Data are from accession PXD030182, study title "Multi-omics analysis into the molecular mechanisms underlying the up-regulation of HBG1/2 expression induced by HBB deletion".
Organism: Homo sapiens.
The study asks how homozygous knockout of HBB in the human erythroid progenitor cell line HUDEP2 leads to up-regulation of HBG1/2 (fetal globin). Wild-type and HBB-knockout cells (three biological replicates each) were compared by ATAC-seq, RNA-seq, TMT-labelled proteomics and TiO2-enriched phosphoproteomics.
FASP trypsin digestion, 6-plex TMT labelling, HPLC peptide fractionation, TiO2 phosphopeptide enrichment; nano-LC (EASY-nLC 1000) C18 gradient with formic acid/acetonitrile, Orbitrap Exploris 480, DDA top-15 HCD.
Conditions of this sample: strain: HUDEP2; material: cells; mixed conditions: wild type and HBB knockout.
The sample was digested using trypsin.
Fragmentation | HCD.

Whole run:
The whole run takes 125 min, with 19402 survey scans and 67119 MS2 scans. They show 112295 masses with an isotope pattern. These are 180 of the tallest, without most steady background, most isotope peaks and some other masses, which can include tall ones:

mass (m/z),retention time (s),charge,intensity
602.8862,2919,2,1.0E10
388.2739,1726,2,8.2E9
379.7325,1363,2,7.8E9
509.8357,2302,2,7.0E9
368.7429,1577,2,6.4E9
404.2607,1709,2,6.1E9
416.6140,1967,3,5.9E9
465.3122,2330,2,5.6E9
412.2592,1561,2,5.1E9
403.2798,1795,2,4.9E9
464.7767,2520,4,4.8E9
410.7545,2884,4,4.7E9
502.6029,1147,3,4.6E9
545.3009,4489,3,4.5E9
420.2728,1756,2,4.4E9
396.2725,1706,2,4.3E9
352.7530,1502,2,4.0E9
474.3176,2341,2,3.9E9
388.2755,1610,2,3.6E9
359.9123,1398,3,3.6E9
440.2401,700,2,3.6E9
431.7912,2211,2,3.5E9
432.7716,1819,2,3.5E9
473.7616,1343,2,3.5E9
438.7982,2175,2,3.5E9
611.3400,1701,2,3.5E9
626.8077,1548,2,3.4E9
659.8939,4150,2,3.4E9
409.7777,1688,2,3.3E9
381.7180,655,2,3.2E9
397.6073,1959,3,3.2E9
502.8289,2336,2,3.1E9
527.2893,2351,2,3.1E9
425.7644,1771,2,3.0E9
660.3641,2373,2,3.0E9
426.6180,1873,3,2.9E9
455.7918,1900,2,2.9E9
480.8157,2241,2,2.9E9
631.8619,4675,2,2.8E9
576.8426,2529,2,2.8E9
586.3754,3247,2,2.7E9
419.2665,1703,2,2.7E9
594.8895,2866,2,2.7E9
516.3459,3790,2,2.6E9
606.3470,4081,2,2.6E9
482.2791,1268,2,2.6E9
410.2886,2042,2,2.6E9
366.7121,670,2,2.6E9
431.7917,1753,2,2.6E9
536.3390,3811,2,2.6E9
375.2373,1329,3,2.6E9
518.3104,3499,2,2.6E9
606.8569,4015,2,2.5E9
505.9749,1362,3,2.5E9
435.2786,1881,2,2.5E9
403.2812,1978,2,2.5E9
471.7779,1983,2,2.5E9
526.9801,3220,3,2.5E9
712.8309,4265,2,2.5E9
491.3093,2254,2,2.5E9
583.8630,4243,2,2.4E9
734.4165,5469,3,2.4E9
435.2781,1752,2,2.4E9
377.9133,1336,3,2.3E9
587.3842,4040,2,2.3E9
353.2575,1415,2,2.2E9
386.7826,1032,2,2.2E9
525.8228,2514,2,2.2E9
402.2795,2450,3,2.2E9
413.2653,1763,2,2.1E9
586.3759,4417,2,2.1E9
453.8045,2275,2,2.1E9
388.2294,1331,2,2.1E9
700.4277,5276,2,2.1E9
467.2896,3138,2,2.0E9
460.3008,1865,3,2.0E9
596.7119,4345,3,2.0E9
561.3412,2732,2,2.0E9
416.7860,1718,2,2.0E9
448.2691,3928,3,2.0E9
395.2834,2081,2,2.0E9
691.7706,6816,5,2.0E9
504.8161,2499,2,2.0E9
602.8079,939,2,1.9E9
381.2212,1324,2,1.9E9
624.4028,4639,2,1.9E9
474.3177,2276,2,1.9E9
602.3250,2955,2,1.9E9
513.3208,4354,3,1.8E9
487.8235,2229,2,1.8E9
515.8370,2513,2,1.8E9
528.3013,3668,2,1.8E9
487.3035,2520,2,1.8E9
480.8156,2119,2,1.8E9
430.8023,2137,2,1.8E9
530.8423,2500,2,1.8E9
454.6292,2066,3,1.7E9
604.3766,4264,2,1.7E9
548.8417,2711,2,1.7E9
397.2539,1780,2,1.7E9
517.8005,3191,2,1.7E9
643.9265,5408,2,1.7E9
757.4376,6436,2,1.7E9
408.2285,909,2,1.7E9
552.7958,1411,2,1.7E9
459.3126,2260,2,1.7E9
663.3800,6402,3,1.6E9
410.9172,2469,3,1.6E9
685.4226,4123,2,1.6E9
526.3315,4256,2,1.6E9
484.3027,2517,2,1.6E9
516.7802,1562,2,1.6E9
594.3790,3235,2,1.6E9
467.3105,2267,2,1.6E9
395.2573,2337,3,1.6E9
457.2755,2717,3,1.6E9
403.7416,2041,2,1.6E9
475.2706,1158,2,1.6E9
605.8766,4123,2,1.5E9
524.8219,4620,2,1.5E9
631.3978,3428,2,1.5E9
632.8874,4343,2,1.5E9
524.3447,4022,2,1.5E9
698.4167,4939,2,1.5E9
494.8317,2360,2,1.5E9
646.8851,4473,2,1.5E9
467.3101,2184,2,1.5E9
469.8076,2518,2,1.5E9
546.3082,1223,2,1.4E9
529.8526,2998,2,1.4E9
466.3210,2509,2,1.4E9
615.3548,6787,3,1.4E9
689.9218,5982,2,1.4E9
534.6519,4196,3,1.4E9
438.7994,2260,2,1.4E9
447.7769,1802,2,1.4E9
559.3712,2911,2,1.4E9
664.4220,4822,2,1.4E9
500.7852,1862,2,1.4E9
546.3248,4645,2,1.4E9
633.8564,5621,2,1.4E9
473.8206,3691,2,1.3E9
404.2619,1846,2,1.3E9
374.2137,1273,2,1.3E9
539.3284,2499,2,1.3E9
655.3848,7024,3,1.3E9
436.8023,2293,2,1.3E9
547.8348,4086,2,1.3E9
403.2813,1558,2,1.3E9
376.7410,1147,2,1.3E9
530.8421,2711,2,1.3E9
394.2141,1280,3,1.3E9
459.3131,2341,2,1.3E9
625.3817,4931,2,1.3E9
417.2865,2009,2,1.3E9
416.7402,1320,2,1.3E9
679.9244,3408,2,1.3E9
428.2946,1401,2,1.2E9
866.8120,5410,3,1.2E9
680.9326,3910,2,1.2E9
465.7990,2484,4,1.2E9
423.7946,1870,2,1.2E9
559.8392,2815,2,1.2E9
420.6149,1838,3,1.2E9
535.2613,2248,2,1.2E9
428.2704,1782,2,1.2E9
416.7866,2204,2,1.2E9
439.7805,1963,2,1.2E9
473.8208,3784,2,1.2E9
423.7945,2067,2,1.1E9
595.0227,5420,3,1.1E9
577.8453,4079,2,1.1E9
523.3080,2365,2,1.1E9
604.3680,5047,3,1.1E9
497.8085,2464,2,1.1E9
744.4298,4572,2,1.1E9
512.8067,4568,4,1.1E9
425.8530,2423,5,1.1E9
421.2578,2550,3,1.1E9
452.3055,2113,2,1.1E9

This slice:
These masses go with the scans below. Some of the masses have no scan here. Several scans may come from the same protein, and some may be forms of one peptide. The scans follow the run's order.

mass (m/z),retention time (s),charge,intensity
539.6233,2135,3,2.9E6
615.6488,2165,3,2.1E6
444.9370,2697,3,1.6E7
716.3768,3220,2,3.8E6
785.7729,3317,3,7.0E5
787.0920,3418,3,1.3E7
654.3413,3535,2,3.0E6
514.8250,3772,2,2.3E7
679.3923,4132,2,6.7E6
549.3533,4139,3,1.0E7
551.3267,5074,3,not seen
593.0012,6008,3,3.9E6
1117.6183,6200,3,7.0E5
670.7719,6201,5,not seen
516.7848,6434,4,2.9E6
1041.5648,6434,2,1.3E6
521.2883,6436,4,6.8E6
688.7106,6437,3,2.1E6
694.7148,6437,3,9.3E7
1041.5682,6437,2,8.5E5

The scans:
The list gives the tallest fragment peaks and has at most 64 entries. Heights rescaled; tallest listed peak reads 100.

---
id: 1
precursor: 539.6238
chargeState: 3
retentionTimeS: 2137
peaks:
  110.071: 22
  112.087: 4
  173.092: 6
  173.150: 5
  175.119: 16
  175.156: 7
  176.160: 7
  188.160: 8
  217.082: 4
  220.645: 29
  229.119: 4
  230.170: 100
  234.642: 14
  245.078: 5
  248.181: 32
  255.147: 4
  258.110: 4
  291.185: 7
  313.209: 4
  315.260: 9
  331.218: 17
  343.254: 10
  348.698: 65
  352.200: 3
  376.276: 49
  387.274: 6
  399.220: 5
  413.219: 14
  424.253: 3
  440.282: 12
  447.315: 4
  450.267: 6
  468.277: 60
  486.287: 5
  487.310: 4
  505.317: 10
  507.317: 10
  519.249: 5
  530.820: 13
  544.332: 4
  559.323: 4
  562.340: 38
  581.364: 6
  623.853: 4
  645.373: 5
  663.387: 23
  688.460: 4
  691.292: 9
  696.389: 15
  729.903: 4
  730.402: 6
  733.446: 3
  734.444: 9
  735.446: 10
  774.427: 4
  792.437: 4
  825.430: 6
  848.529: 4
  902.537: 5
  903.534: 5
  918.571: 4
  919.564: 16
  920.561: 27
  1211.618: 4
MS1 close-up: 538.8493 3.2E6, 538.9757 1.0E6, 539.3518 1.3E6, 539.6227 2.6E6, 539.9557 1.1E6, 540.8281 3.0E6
Assignments: 110.071 -> immonium H, 217.082 -> internal DE-CO, 229.119 -> internal LD, 230.170 -> tag ion, 234.642 -> b2²⁺, 245.078 -> internal DE, 291.185 -> b3²⁺, 331.218 -> b1, 348.698 -> b4²⁺, 376.276 -> y1, 413.219 -> b5²⁺, 440.282 -> a2, 450.267 -> b2-H2O, 468.277 -> b2, 487.310 -> y2-H2O, 505.317 -> y2, 544.332 -> y3-H2O, 562.340 -> y3, 581.364 -> b3, 645.373 -> y4-H2O, 663.387 -> y4, 696.389 -> b4, 774.427 -> y5-H2O, 792.437 -> y5, 825.430 -> b5
Leading candidate: (tmt)-THLDEETGEK(tmt) (secure)
Protein: Partner and localizer of BRCA2 (PALB2, Q86YC2)

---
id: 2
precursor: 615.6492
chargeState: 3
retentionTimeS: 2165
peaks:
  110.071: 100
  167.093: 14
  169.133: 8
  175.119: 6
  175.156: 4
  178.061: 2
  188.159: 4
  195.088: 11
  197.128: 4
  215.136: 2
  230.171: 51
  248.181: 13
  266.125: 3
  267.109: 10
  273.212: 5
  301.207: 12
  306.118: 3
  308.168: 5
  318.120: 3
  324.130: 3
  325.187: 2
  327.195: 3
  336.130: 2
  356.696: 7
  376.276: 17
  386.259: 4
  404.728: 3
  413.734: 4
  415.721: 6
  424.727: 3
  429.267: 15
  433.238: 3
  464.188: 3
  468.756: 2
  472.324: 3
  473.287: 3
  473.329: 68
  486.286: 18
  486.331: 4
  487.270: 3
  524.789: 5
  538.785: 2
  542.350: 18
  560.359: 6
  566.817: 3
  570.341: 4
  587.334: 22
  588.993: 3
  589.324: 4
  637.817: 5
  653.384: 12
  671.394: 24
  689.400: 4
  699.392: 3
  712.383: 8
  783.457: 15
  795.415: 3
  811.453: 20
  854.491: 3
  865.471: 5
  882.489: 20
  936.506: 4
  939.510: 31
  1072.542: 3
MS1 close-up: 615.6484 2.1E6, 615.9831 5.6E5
Assignments: none
Leading candidate: no reliable match

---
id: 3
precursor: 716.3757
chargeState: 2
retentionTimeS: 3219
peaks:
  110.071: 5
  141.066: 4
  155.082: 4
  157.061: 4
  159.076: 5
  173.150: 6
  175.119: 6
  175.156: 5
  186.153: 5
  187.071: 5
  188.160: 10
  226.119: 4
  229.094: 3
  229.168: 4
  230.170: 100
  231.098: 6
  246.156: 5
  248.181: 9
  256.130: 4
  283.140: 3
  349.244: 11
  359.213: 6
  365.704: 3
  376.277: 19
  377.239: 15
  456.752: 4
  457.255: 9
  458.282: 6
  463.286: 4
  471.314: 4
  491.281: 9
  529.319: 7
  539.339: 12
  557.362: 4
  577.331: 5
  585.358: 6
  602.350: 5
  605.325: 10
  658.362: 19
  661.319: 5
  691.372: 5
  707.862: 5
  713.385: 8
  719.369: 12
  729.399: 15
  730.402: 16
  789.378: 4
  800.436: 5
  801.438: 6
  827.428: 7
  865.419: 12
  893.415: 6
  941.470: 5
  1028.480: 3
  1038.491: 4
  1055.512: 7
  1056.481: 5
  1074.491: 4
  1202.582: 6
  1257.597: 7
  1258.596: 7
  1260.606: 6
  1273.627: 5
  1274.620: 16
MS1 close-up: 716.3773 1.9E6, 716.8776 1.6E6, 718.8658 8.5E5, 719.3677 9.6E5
Assignments: 230.170 -> tag ion, 349.244 -> a1, 376.277 -> y1, 377.239 -> b1, 463.286 -> a2, 491.281 -> b2, 539.339 -> y2, 577.331 -> a3, 605.325 -> b3, 691.372 -> a4, 707.862 -> precursor-NH3²⁺, 713.385 -> y3, 719.369 -> b4, 827.428 -> y4, 865.419 -> a5, 893.415 -> b5, 941.470 -> y5, 1028.480 -> a6, 1038.491 -> y6-NH3, 1055.512 -> y6, 1056.481 -> b6
Leading candidate: [+229.1629]-FNNNC[+71.0371]YK[+229.1629] (probable)
Protein: Sodium- and chloride-dependent creatine transporter 1 (SLC6A8, P48029)

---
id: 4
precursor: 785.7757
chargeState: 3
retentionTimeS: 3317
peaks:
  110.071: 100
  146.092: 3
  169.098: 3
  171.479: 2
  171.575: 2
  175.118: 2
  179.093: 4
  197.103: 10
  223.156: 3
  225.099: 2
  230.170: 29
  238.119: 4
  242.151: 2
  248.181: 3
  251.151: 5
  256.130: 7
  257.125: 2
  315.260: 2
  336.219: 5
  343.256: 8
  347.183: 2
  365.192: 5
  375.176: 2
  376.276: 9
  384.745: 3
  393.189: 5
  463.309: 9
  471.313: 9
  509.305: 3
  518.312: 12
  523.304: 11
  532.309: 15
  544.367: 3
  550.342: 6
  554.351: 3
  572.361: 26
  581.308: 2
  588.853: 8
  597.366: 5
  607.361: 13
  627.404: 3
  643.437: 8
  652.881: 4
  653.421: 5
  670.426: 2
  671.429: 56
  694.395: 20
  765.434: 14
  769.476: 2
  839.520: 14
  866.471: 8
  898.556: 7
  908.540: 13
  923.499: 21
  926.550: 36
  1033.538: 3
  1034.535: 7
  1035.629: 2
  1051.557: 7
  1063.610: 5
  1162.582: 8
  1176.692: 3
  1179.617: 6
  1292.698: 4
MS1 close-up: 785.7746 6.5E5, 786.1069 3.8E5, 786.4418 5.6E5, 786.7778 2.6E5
Assignments: 110.071 -> immonium H, 169.098 -> internal PA, 197.103 -> internal SH-CO, 223.156 -> internal HL-CO, 225.099 -> internal SH, 230.170 -> tag ion, 238.119 -> internal PAS-H2O, 242.151 -> internal LQ, 251.151 -> internal HL, 256.130 -> internal PAS, 257.125 -> internal QQ, 315.260 -> a1, 343.256 -> b1, 376.276 -> y1, 393.189 -> internal PASH, 463.309 -> y2, 471.313 -> b2, 523.304 -> b8-H2O²⁺, 532.309 -> b8²⁺, 544.367 -> a3, 550.342 -> y3, 554.351 -> b3-H2O, 572.361 -> b3, 581.308 -> y10-H2O²⁺, 588.853 -> b9²⁺, 607.361 -> y4, 643.437 -> a4, 652.881 -> b10²⁺, 653.421 -> b4-H2O, 671.429 -> b4, 694.395 -> y5, 765.434 -> y6, 839.520 -> b6, 866.471 -> y7, 898.556 -> a7, 908.540 -> b7-H2O, 923.499 -> y8, 926.550 -> b7, 1033.538 -> y9-H2O, 1034.535 -> y9-NH3, 1051.557 -> y9, 1063.610 -> b8, 1162.582 -> y10-NH3, 1176.692 -> b9, 1179.617 -> y10, 1292.698 -> y11
Leading candidate: (tmt)-IQTVPASHLQQGTASGSSK(tmt) (secure)
Protein: Nuclear factor related to kappa-B-binding protein (NFRKB, Q6P4R8)

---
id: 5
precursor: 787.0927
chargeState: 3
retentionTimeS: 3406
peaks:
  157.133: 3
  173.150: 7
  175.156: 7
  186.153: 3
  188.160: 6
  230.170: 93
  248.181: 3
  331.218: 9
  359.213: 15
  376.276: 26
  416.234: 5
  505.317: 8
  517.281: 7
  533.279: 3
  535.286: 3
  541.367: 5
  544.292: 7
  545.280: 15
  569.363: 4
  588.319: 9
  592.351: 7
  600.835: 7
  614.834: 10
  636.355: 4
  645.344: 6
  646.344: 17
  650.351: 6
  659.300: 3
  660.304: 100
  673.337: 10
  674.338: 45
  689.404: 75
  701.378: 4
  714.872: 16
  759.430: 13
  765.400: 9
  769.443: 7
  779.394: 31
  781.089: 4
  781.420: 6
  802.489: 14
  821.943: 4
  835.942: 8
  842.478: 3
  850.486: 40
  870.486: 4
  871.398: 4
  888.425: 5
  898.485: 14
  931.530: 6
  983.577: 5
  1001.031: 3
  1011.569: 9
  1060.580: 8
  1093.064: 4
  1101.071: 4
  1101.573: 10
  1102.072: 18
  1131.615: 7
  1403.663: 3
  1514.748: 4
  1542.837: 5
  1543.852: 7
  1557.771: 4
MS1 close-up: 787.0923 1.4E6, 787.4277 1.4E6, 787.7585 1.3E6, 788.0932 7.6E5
Assignments: 230.170 -> tag ion, 331.218 -> a1, 359.213 -> b1, 376.276 -> y1, 416.234 -> b2, 505.317 -> y2, 517.281 -> a3, 545.280 -> b3, 569.363 -> internal PNK(tmt), 592.351 -> y3, 614.834 -> b7²⁺, 650.351 -> b8²⁺, 660.304 -> b4, 689.404 -> y4, 714.872 -> b9²⁺, 769.443 -> internal PNK(tmt)AE, 779.394 -> b10²⁺, 781.089 -> precursor-H2O³⁺, 781.420 -> precursor-NH3³⁺, 802.489 -> y5, 835.942 -> b11²⁺, 850.486 -> y11²⁺, 871.398 -> b6, 898.485 -> internal PNK(tmt)AEE, 931.530 -> y6, 1001.031 -> y14²⁺, 1060.580 -> y7, 1131.615 -> y8, 1557.771 -> b10
Leading candidate: (tmt)-EGEDPNK(tmt)AEELPSEK(tmt) (secure)
Protein: Cytoplasmic 60S subunit biogenesis factor ZNF622 (ZNF622, Q969S3)

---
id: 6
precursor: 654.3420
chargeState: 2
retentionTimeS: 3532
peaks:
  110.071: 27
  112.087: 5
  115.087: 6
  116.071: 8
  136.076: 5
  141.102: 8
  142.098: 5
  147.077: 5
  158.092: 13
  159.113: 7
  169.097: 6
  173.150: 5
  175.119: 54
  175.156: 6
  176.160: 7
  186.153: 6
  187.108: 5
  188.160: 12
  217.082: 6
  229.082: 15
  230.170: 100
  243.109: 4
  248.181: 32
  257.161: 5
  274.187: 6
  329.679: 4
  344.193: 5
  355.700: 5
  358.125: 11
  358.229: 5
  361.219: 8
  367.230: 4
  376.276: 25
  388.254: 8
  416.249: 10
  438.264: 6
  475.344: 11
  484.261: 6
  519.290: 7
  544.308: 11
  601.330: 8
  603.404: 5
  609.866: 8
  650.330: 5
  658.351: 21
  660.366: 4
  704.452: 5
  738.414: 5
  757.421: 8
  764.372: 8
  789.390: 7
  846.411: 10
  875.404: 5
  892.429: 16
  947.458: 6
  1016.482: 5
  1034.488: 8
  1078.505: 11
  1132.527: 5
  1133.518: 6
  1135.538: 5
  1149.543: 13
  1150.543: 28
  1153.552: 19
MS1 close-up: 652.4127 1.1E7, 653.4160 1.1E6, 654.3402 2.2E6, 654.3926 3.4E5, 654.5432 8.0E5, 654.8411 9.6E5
Assignments: 112.087 -> immonium R-NH3, 158.092 -> y1-NH3, 175.119 -> y1, 230.170 -> tag ion, 257.161 -> y2-NH3, 274.187 -> y2, 344.193 -> y3-NH3, 361.219 -> y3, 388.254 -> a1, 416.249 -> b1, 519.290 -> y5, 544.308 -> b2, 650.330 -> y6, 658.351 -> b3, 764.372 -> y7, 789.390 -> b4, 846.411 -> b5, 875.404 -> y8-NH3, 892.429 -> y8, 947.458 -> b6, 1016.482 -> b7-H2O, 1034.488 -> b7
Leading candidate: (tmt)-WQNMGTSVR (secure)
Protein: Protein PIMREG (PIMREG, Q9BSJ6)

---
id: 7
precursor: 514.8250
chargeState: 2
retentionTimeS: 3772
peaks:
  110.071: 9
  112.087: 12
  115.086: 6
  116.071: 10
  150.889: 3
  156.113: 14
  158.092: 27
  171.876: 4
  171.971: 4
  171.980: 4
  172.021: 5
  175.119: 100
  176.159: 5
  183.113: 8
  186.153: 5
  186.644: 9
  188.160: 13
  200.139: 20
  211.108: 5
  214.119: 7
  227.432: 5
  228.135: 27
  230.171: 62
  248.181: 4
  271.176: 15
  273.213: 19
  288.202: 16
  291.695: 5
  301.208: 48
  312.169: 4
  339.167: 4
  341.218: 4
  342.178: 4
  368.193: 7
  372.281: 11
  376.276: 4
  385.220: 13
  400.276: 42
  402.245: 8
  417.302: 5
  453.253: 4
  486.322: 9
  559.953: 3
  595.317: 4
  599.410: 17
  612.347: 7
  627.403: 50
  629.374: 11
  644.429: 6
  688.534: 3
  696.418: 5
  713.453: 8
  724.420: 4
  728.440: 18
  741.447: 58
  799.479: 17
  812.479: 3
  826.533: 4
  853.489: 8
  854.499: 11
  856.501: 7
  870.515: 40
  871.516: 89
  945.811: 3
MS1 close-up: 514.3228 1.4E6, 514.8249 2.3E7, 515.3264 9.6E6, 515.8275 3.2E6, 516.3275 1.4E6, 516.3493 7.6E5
Assignments: 112.087 -> immonium R-NH3, 158.092 -> y1-NH3, 175.119 -> y1, 200.139 -> internal NL-CO, 214.119 -> internal VN, 228.135 -> internal NL, 230.171 -> tag ion, 271.176 -> y2-NH3, 273.213 -> a1, 288.202 -> y2, 301.208 -> b1, 341.218 -> internal LNL, 342.178 -> internal NLN, 372.281 -> a2, 385.220 -> y3-NH3, 400.276 -> b2, 402.245 -> y3, 486.322 -> a3, 599.410 -> a4, 612.347 -> y5-NH3, 627.403 -> b4, 629.374 -> y5, 713.453 -> a5, 724.420 -> b5-NH3, 728.440 -> y6, 741.447 -> b5
Leading candidate: (tmt)-AVNLNLR (probable)
Protein: Protein PIMREG (PIMREG, Q9BSJ6)

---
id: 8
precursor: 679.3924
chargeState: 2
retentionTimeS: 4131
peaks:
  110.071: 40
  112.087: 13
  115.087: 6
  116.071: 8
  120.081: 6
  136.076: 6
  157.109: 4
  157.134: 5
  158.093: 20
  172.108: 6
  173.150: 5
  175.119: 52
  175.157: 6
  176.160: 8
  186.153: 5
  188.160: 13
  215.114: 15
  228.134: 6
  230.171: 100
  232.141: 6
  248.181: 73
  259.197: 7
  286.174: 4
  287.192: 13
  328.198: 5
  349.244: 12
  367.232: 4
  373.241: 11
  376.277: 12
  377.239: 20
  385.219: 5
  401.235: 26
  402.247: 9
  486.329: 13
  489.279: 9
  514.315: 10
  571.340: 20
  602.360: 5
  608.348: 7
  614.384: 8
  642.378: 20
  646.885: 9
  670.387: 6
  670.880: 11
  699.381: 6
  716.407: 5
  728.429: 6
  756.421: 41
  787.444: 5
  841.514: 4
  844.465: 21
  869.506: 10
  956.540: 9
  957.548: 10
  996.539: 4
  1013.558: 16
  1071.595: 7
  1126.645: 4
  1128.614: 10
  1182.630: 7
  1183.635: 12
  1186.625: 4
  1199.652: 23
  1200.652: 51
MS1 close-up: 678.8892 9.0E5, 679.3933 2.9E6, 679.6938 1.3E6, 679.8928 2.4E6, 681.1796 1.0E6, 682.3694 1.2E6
Assignments: 112.087 -> immonium R-NH3, 157.109 -> y1-H2O, 158.093 -> y1-NH3, 175.119 -> y1, 215.114 -> y2-NH3, 228.134 -> internal NL, 230.171 -> tag ion, 232.141 -> y2, 259.197 -> a1, 287.192 -> b1, 328.198 -> y3-NH3, 373.241 -> a2, 385.219 -> y4-NH3, 401.235 -> b2, 402.247 -> y4, 486.329 -> a3, 489.279 -> y5, 514.315 -> b3, 571.340 -> b4, 602.360 -> y6, 614.384 -> a5, 642.378 -> b5, 670.387 -> precursor-H2O²⁺, 670.880 -> precursor-NH3²⁺, 699.381 -> y7-NH3, 716.407 -> y7, 728.429 -> a6, 756.421 -> b6, 787.444 -> y8, 841.514 -> a7, 844.465 -> y9, 869.506 -> b7, 956.540 -> b8, 957.548 -> y10, 996.539 -> b9-NH3, 1013.558 -> b9, 1071.595 -> y11, 1126.645 -> b10
Leading candidate: (tmt)-GNLGANLSGLGR (secure)
Protein: Nuclear factor related to kappa-B-binding protein (NFRKB, Q6P4R8)

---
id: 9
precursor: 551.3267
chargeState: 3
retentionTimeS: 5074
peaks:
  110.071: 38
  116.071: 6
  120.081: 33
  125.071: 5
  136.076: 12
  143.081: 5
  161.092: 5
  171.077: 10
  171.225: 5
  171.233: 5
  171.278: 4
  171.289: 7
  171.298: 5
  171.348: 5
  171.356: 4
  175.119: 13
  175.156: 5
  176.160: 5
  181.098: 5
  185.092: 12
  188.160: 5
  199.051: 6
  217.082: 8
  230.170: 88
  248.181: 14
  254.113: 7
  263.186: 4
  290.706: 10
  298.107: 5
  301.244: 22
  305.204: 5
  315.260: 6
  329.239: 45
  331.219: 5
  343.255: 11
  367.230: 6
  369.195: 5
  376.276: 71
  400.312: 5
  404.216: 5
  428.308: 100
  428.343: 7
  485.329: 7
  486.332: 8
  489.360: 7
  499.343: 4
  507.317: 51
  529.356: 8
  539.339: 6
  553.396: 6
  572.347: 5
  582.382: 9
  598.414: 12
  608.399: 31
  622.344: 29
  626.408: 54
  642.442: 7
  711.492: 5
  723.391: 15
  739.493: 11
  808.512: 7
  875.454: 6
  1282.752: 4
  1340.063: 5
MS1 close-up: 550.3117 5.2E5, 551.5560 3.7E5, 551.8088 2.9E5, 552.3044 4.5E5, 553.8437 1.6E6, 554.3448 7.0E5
Assignments: 217.082 -> internal TD, 230.170 -> tag ion, 301.244 -> a1, 329.239 -> b1, 376.276 -> y1, 400.312 -> a2, 428.308 -> b2, 507.317 -> y2, 598.414 -> a4, 608.399 -> b4-H2O, 622.344 -> y3, 626.408 -> b4, 723.391 -> y4, 739.493 -> b5, 808.512 -> b6-H2O
Leading candidate: (tmt)-VVPTLSTTDMK(tmt) via the M+2 peak (secure)
Protein: Nuclear factor related to kappa-B-binding protein (NFRKB, Q6P4R8)

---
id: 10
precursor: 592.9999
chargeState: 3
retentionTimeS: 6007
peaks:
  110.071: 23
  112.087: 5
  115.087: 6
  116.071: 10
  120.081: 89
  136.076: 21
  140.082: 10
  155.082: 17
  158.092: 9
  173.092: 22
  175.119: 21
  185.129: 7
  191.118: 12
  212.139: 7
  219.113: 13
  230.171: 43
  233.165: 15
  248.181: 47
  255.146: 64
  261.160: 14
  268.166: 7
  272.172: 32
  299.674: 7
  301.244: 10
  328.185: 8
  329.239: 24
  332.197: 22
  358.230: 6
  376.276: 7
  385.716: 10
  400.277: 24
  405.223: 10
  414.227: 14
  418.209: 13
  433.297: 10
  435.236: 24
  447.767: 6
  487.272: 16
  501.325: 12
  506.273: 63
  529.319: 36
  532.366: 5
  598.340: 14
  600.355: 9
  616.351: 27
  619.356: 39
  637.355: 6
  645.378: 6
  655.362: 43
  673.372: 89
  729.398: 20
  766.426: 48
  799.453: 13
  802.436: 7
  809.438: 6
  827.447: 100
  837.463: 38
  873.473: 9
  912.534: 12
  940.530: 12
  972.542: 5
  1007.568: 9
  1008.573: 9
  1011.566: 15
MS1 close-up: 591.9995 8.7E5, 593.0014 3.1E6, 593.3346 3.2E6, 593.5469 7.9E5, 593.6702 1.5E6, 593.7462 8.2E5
Assignments: 112.087 -> immonium R-NH3, 120.081 -> immonium F, 136.076 -> immonium Y, 155.082 -> internal GP, 158.092 -> y1-NH3, 175.119 -> y1, 185.129 -> internal LA, 191.118 -> internal AF-CO, 219.113 -> internal AF, 230.171 -> tag ion, 233.165 -> internal FI-CO, 255.146 -> y2-NH3, 261.160 -> internal FI, 268.166 -> internal PGL, 272.172 -> y2, 301.244 -> a1, 329.239 -> b1, 332.197 -> internal LAF, 400.277 -> b2, 418.209 -> y3-NH3, 435.236 -> y3, 501.325 -> a3, 506.273 -> y4, 529.319 -> b3, 598.340 -> b4-H2O, 616.351 -> b4, 619.356 -> y5, 645.378 -> a5, 655.362 -> b5-H2O, 673.372 -> b5, 766.426 -> y6, 799.453 -> a7, 809.438 -> b7-H2O, 827.447 -> b7, 837.463 -> y7, 912.534 -> a8, 940.530 -> b8, 1007.568 -> y9, 1008.573 -> y9 13C, 1011.566 -> b9
Leading candidate: (tmt)-VAESGPGLAFIAYPR (secure)
Protein: Sodium- and chloride-dependent creatine transporter 1 (SLC6A8, P48029) (or a close relative)

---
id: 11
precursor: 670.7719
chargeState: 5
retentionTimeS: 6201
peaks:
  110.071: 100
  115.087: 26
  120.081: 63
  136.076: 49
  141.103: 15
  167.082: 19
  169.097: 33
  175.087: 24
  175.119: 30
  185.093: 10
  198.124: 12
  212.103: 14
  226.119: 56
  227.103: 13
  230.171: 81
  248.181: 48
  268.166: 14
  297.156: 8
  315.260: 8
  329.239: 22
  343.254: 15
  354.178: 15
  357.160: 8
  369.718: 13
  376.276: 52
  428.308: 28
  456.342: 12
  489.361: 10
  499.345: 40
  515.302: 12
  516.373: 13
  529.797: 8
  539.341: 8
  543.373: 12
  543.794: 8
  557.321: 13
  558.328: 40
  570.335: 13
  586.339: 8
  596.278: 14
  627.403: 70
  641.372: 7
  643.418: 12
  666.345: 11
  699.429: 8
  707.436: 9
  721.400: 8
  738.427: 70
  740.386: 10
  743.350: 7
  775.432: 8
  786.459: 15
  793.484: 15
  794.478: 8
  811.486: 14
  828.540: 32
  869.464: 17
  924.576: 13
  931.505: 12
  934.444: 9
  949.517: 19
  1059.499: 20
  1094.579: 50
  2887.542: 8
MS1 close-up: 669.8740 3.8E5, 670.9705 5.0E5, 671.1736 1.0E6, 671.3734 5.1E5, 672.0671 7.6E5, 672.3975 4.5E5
Assignments: 175.119 -> y1, 212.103 -> internal GGP, 226.119 -> internal GPA, 230.171 -> tag ion, 268.166 -> internal PAV, 297.156 -> internal AQP, 329.239 -> b1, 354.178 -> internal PQQ, 357.160 -> internal PQM, 369.718 -> y7²⁺, 428.308 -> b2, 499.345 -> b3, 570.335 -> y5, 627.403 -> b4, 641.372 -> y6, 707.436 -> b5-NH3, 721.400 -> y7-NH3, 738.427 -> y7, 793.484 -> b6-H2O, 811.486 -> b6, 869.464 -> y8, 924.576 -> b7, 1094.579 -> y10
Leading candidate: (tmt)-VVAQPSLPAVPQQSGGPAQTLPQMPAGPQIR (probable)
Protein: Nuclear factor related to kappa-B-binding protein (NFRKB, Q6P4R8)
Likely co-fragmented peptide: (tmt)-NLLESYHVPELIK(tmt) [z=3] - 376.276 -> y1, 489.361 -> y2, 699.429 -> b4, 786.459 -> b5, 828.540 -> y5, 949.517 -> b6

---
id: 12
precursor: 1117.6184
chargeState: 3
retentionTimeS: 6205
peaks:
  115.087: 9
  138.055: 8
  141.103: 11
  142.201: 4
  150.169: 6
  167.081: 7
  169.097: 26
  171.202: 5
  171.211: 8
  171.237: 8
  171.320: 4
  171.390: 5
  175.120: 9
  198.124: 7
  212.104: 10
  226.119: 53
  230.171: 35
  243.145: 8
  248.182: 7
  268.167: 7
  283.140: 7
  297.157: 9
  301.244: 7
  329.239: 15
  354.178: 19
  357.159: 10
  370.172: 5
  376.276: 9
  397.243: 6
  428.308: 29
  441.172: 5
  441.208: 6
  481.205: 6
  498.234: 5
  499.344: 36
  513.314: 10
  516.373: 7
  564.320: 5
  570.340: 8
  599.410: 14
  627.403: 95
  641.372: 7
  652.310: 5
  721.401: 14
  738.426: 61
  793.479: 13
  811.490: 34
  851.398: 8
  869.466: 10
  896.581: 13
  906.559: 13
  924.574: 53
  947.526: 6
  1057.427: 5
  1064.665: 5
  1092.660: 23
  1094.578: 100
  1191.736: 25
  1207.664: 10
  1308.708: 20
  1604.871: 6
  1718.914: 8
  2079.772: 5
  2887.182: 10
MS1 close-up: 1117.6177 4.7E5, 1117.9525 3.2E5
Assignments: 141.103 -> internal PA-CO, 169.097 -> internal PA, 175.120 -> y1, 198.124 -> internal QP-CO, 212.104 -> internal GGP, 226.119 -> internal QP, 230.171 -> tag ion, 268.167 -> internal PAV, 283.140 -> internal GPQ, 297.157 -> internal AQP, 301.244 -> a1, 329.239 -> b1, 354.178 -> internal PQQ, 357.159 -> internal PQM, 428.308 -> b2, 441.208 -> internal PQQS, 498.234 -> internal PQQSG, 499.344 -> b3, 513.314 -> y4, 570.340 -> y5, 599.410 -> a4, 627.403 -> b4, 641.372 -> y6, 721.401 -> y7-NH3, 738.426 -> y7, 793.479 -> b6-H2O, 811.490 -> b6, 869.466 -> y8, 896.581 -> a7, 906.559 -> b7-H2O, 924.574 -> b7, 1064.665 -> a9, 1092.660 -> b9, 1094.578 -> y10, 1191.736 -> b10, 1207.664 -> y11, 1308.708 -> y12, 1604.871 -> y15, 1718.914 -> y17
Leading candidate: (tmt)-VVAQPSLPAVPQQSGGPAQTLPQMPAGPQIR via the M+1 peak (secure)
Protein: Nuclear factor related to kappa-B-binding protein (NFRKB, Q6P4R8)

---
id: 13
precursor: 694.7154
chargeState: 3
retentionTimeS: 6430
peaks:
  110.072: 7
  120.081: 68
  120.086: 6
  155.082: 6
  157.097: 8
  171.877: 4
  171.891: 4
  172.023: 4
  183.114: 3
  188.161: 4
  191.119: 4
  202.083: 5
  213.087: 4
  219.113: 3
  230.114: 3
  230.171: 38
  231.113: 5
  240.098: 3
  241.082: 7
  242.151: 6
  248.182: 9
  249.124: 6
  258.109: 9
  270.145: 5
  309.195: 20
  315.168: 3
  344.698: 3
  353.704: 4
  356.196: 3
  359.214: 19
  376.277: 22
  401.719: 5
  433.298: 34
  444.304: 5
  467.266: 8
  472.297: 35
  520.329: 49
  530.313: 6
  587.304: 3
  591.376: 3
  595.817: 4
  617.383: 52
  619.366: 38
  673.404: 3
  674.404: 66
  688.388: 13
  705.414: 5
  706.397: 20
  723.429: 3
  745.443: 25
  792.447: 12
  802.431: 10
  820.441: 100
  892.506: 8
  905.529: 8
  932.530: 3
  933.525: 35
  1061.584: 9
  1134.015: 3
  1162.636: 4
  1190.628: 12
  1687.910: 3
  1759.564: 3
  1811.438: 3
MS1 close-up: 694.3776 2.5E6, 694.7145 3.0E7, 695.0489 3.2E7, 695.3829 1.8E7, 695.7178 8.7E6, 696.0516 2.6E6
Assignments: 120.081 -> immonium F, 155.082 -> internal GP, 191.119 -> internal FA-CO, 202.083 -> internal SN, 219.113 -> internal FA, 230.114 -> internal QE-CO, 230.171 -> tag ion, 240.098 -> internal QE-H2O, 242.151 -> internal LQ, 258.109 -> internal QE, 309.195 -> y4²⁺, 315.168 -> internal SNL, 356.196 -> internal NLQ, 359.214 -> b1, 376.277 -> y1, 433.298 -> y2, 444.304 -> a2, 472.297 -> b2, 520.329 -> y3, 591.376 -> a3, 617.383 -> y4, 619.366 -> b3, 674.404 -> y5, 688.388 -> b4-H2O, 706.397 -> b4, 745.443 -> y6, 792.447 -> a5, 802.431 -> b5-H2O, 820.441 -> b5, 892.506 -> y7, 905.529 -> a6, 933.525 -> b6, 1061.584 -> b7, 1162.636 -> a8, 1190.628 -> b8
Leading candidate: (tmt)-ELFSNLQEFAGPSGK(tmt) (secure)
Protein: Thiol S-methyltransferase TMT1A (TMT1A, Q9H8H3)

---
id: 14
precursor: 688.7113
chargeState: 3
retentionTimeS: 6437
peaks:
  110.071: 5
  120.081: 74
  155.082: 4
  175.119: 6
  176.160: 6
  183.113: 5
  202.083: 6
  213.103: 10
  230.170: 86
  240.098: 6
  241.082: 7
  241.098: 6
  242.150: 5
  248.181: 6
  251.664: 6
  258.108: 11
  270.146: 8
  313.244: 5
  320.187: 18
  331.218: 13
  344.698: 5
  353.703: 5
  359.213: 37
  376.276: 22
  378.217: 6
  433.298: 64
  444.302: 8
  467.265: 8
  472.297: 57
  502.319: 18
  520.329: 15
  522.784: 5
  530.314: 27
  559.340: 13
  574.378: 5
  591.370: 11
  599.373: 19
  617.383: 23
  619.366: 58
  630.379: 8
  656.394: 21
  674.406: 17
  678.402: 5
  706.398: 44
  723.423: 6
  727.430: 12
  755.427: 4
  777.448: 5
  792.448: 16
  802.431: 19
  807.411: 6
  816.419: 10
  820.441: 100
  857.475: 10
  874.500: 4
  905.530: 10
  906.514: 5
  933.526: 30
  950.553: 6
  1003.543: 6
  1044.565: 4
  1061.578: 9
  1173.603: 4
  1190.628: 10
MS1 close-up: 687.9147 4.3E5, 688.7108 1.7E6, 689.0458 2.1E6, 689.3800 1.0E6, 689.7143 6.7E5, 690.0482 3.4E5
Assignments: none
Leading candidate: no peptide assigned

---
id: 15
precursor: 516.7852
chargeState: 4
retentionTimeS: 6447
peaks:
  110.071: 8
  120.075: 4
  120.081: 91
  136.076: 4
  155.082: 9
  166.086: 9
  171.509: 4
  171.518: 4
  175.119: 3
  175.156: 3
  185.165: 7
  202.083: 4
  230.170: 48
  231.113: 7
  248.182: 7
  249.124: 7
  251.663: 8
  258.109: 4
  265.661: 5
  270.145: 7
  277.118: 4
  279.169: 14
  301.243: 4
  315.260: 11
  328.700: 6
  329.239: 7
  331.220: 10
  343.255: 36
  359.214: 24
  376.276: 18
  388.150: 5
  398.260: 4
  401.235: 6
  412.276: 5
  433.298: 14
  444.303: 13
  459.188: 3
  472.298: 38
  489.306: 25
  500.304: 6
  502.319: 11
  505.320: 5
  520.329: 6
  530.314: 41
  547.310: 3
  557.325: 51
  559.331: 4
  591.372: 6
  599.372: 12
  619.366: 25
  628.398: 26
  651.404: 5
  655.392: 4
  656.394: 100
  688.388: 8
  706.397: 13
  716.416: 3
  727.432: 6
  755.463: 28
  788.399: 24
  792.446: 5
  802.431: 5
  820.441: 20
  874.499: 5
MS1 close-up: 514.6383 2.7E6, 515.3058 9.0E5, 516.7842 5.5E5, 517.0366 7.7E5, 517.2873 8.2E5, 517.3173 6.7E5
Compared with scan 13, the neutral mass is about 18.01 Da lighter. Recurring here: that scan's b1, b2, b3, b4, b5, y1 and y2. Moved by the same mass: scan 13's y3 to 502.319, y4 to 599.372, y5 to 656.394, y6 to 727.432, y7 to 874.499.
Assignments: 120.081 -> immonium F, 155.082 -> internal GP, 202.083 -> internal SN, 230.170 -> tag ion, 249.124 -> internal EF-CO, 251.663 -> y3²⁺, 258.109 -> internal QE, 277.118 -> internal EF, 328.700 -> y5²⁺, 331.220 -> a1, 359.214 -> b1, 376.276 -> y1, 433.298 -> y2, 444.303 -> a2, 472.298 -> b2, 502.319 -> y3, 591.372 -> a3, 599.372 -> y4, 619.366 -> b3, 656.394 -> y5, 688.388 -> b4-H2O, 706.397 -> b4, 727.432 -> y6, 788.399 -> y13-NH3²⁺, 792.446 -> a5, 802.431 -> b5-H2O, 820.441 -> b5, 874.499 -> y7
Leading candidate: (tmt)-ELFSNLQEFAGPS(-h2o)GK(tmt) (probable)
Protein: Thiol S-methyltransferase TMT1A (TMT1A, Q9H8H3)

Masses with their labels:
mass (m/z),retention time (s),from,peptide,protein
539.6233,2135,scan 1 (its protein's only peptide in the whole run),(tmt)-THLDEETGEK(tmt),PALB2 (rests on one peptide)
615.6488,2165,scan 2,unknown,-
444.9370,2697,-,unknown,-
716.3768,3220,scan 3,[+229.1629]-FNNNC[+71.0371]YK[+229.1629],SLC6A8
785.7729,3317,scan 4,(tmt)-IQTVPASHLQQGTASGSSK(tmt),NFRKB
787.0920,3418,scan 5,(tmt)-EGEDPNK(tmt)AEELPSEK(tmt),ZNF622
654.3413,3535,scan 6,(tmt)-WQNMGTSVR,PIMREG
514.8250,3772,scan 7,(tmt)-AVNLNLR,PIMREG
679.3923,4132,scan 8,(tmt)-GNLGANLSGLGR,NFRKB
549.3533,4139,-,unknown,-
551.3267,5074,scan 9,(tmt)-VVPTLSTTDMK(tmt) via the M+2 peak,NFRKB
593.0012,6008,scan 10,(tmt)-VAESGPGLAFIAYPR,SLC6A8 (or a close relative)
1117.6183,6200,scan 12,(tmt)-VVAQPSLPAVPQQSGGPAQTLPQMPAGPQIR via the M+1 peak,NFRKB
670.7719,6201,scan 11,(tmt)-VVAQPSLPAVPQQSGGPAQTLPQMPAGPQIR,NFRKB
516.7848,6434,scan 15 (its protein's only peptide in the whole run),(tmt)-ELFSNLQEFAGPS(-h2o)GK(tmt),TMT1A (rests on one peptide)
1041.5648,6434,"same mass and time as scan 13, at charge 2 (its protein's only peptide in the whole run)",(tmt)-ELFSNLQEFAGPSGK(tmt),TMT1A (rests on one peptide)
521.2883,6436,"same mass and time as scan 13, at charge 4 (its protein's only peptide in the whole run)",(tmt)-ELFSNLQEFAGPSGK(tmt),TMT1A (rests on one peptide)
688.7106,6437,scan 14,unknown,-
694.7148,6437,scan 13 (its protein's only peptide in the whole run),(tmt)-ELFSNLQEFAGPSGK(tmt),TMT1A (rests on one peptide)
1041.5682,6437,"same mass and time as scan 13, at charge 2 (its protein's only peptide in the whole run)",(tmt)-ELFSNLQEFAGPSGK(tmt),TMT1A (rests on one peptide)

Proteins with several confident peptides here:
- Scans 3 and 10: 2 peptides of Sodium- and chloride-dependent creatine transporter 1 (SLC6A8, P48029). These scans cover residues 333-339 and 377-391 of its 635 residues. 1 of the peptides could also come from a close relative.
- Scans 4, 8, 9, 11 and 12: 4 peptides of Nuclear factor related to kappa-B-binding protein (NFRKB, Q6P4R8). These scans cover residues 235-245, 807-837, 1208-1219 and 1261-1279 of its 1299 residues.
- Scans 6 and 7: 2 peptides of Protein PIMREG (PIMREG, Q9BSJ6). These scans cover residues 5-13 and 58-64 of its 248 residues.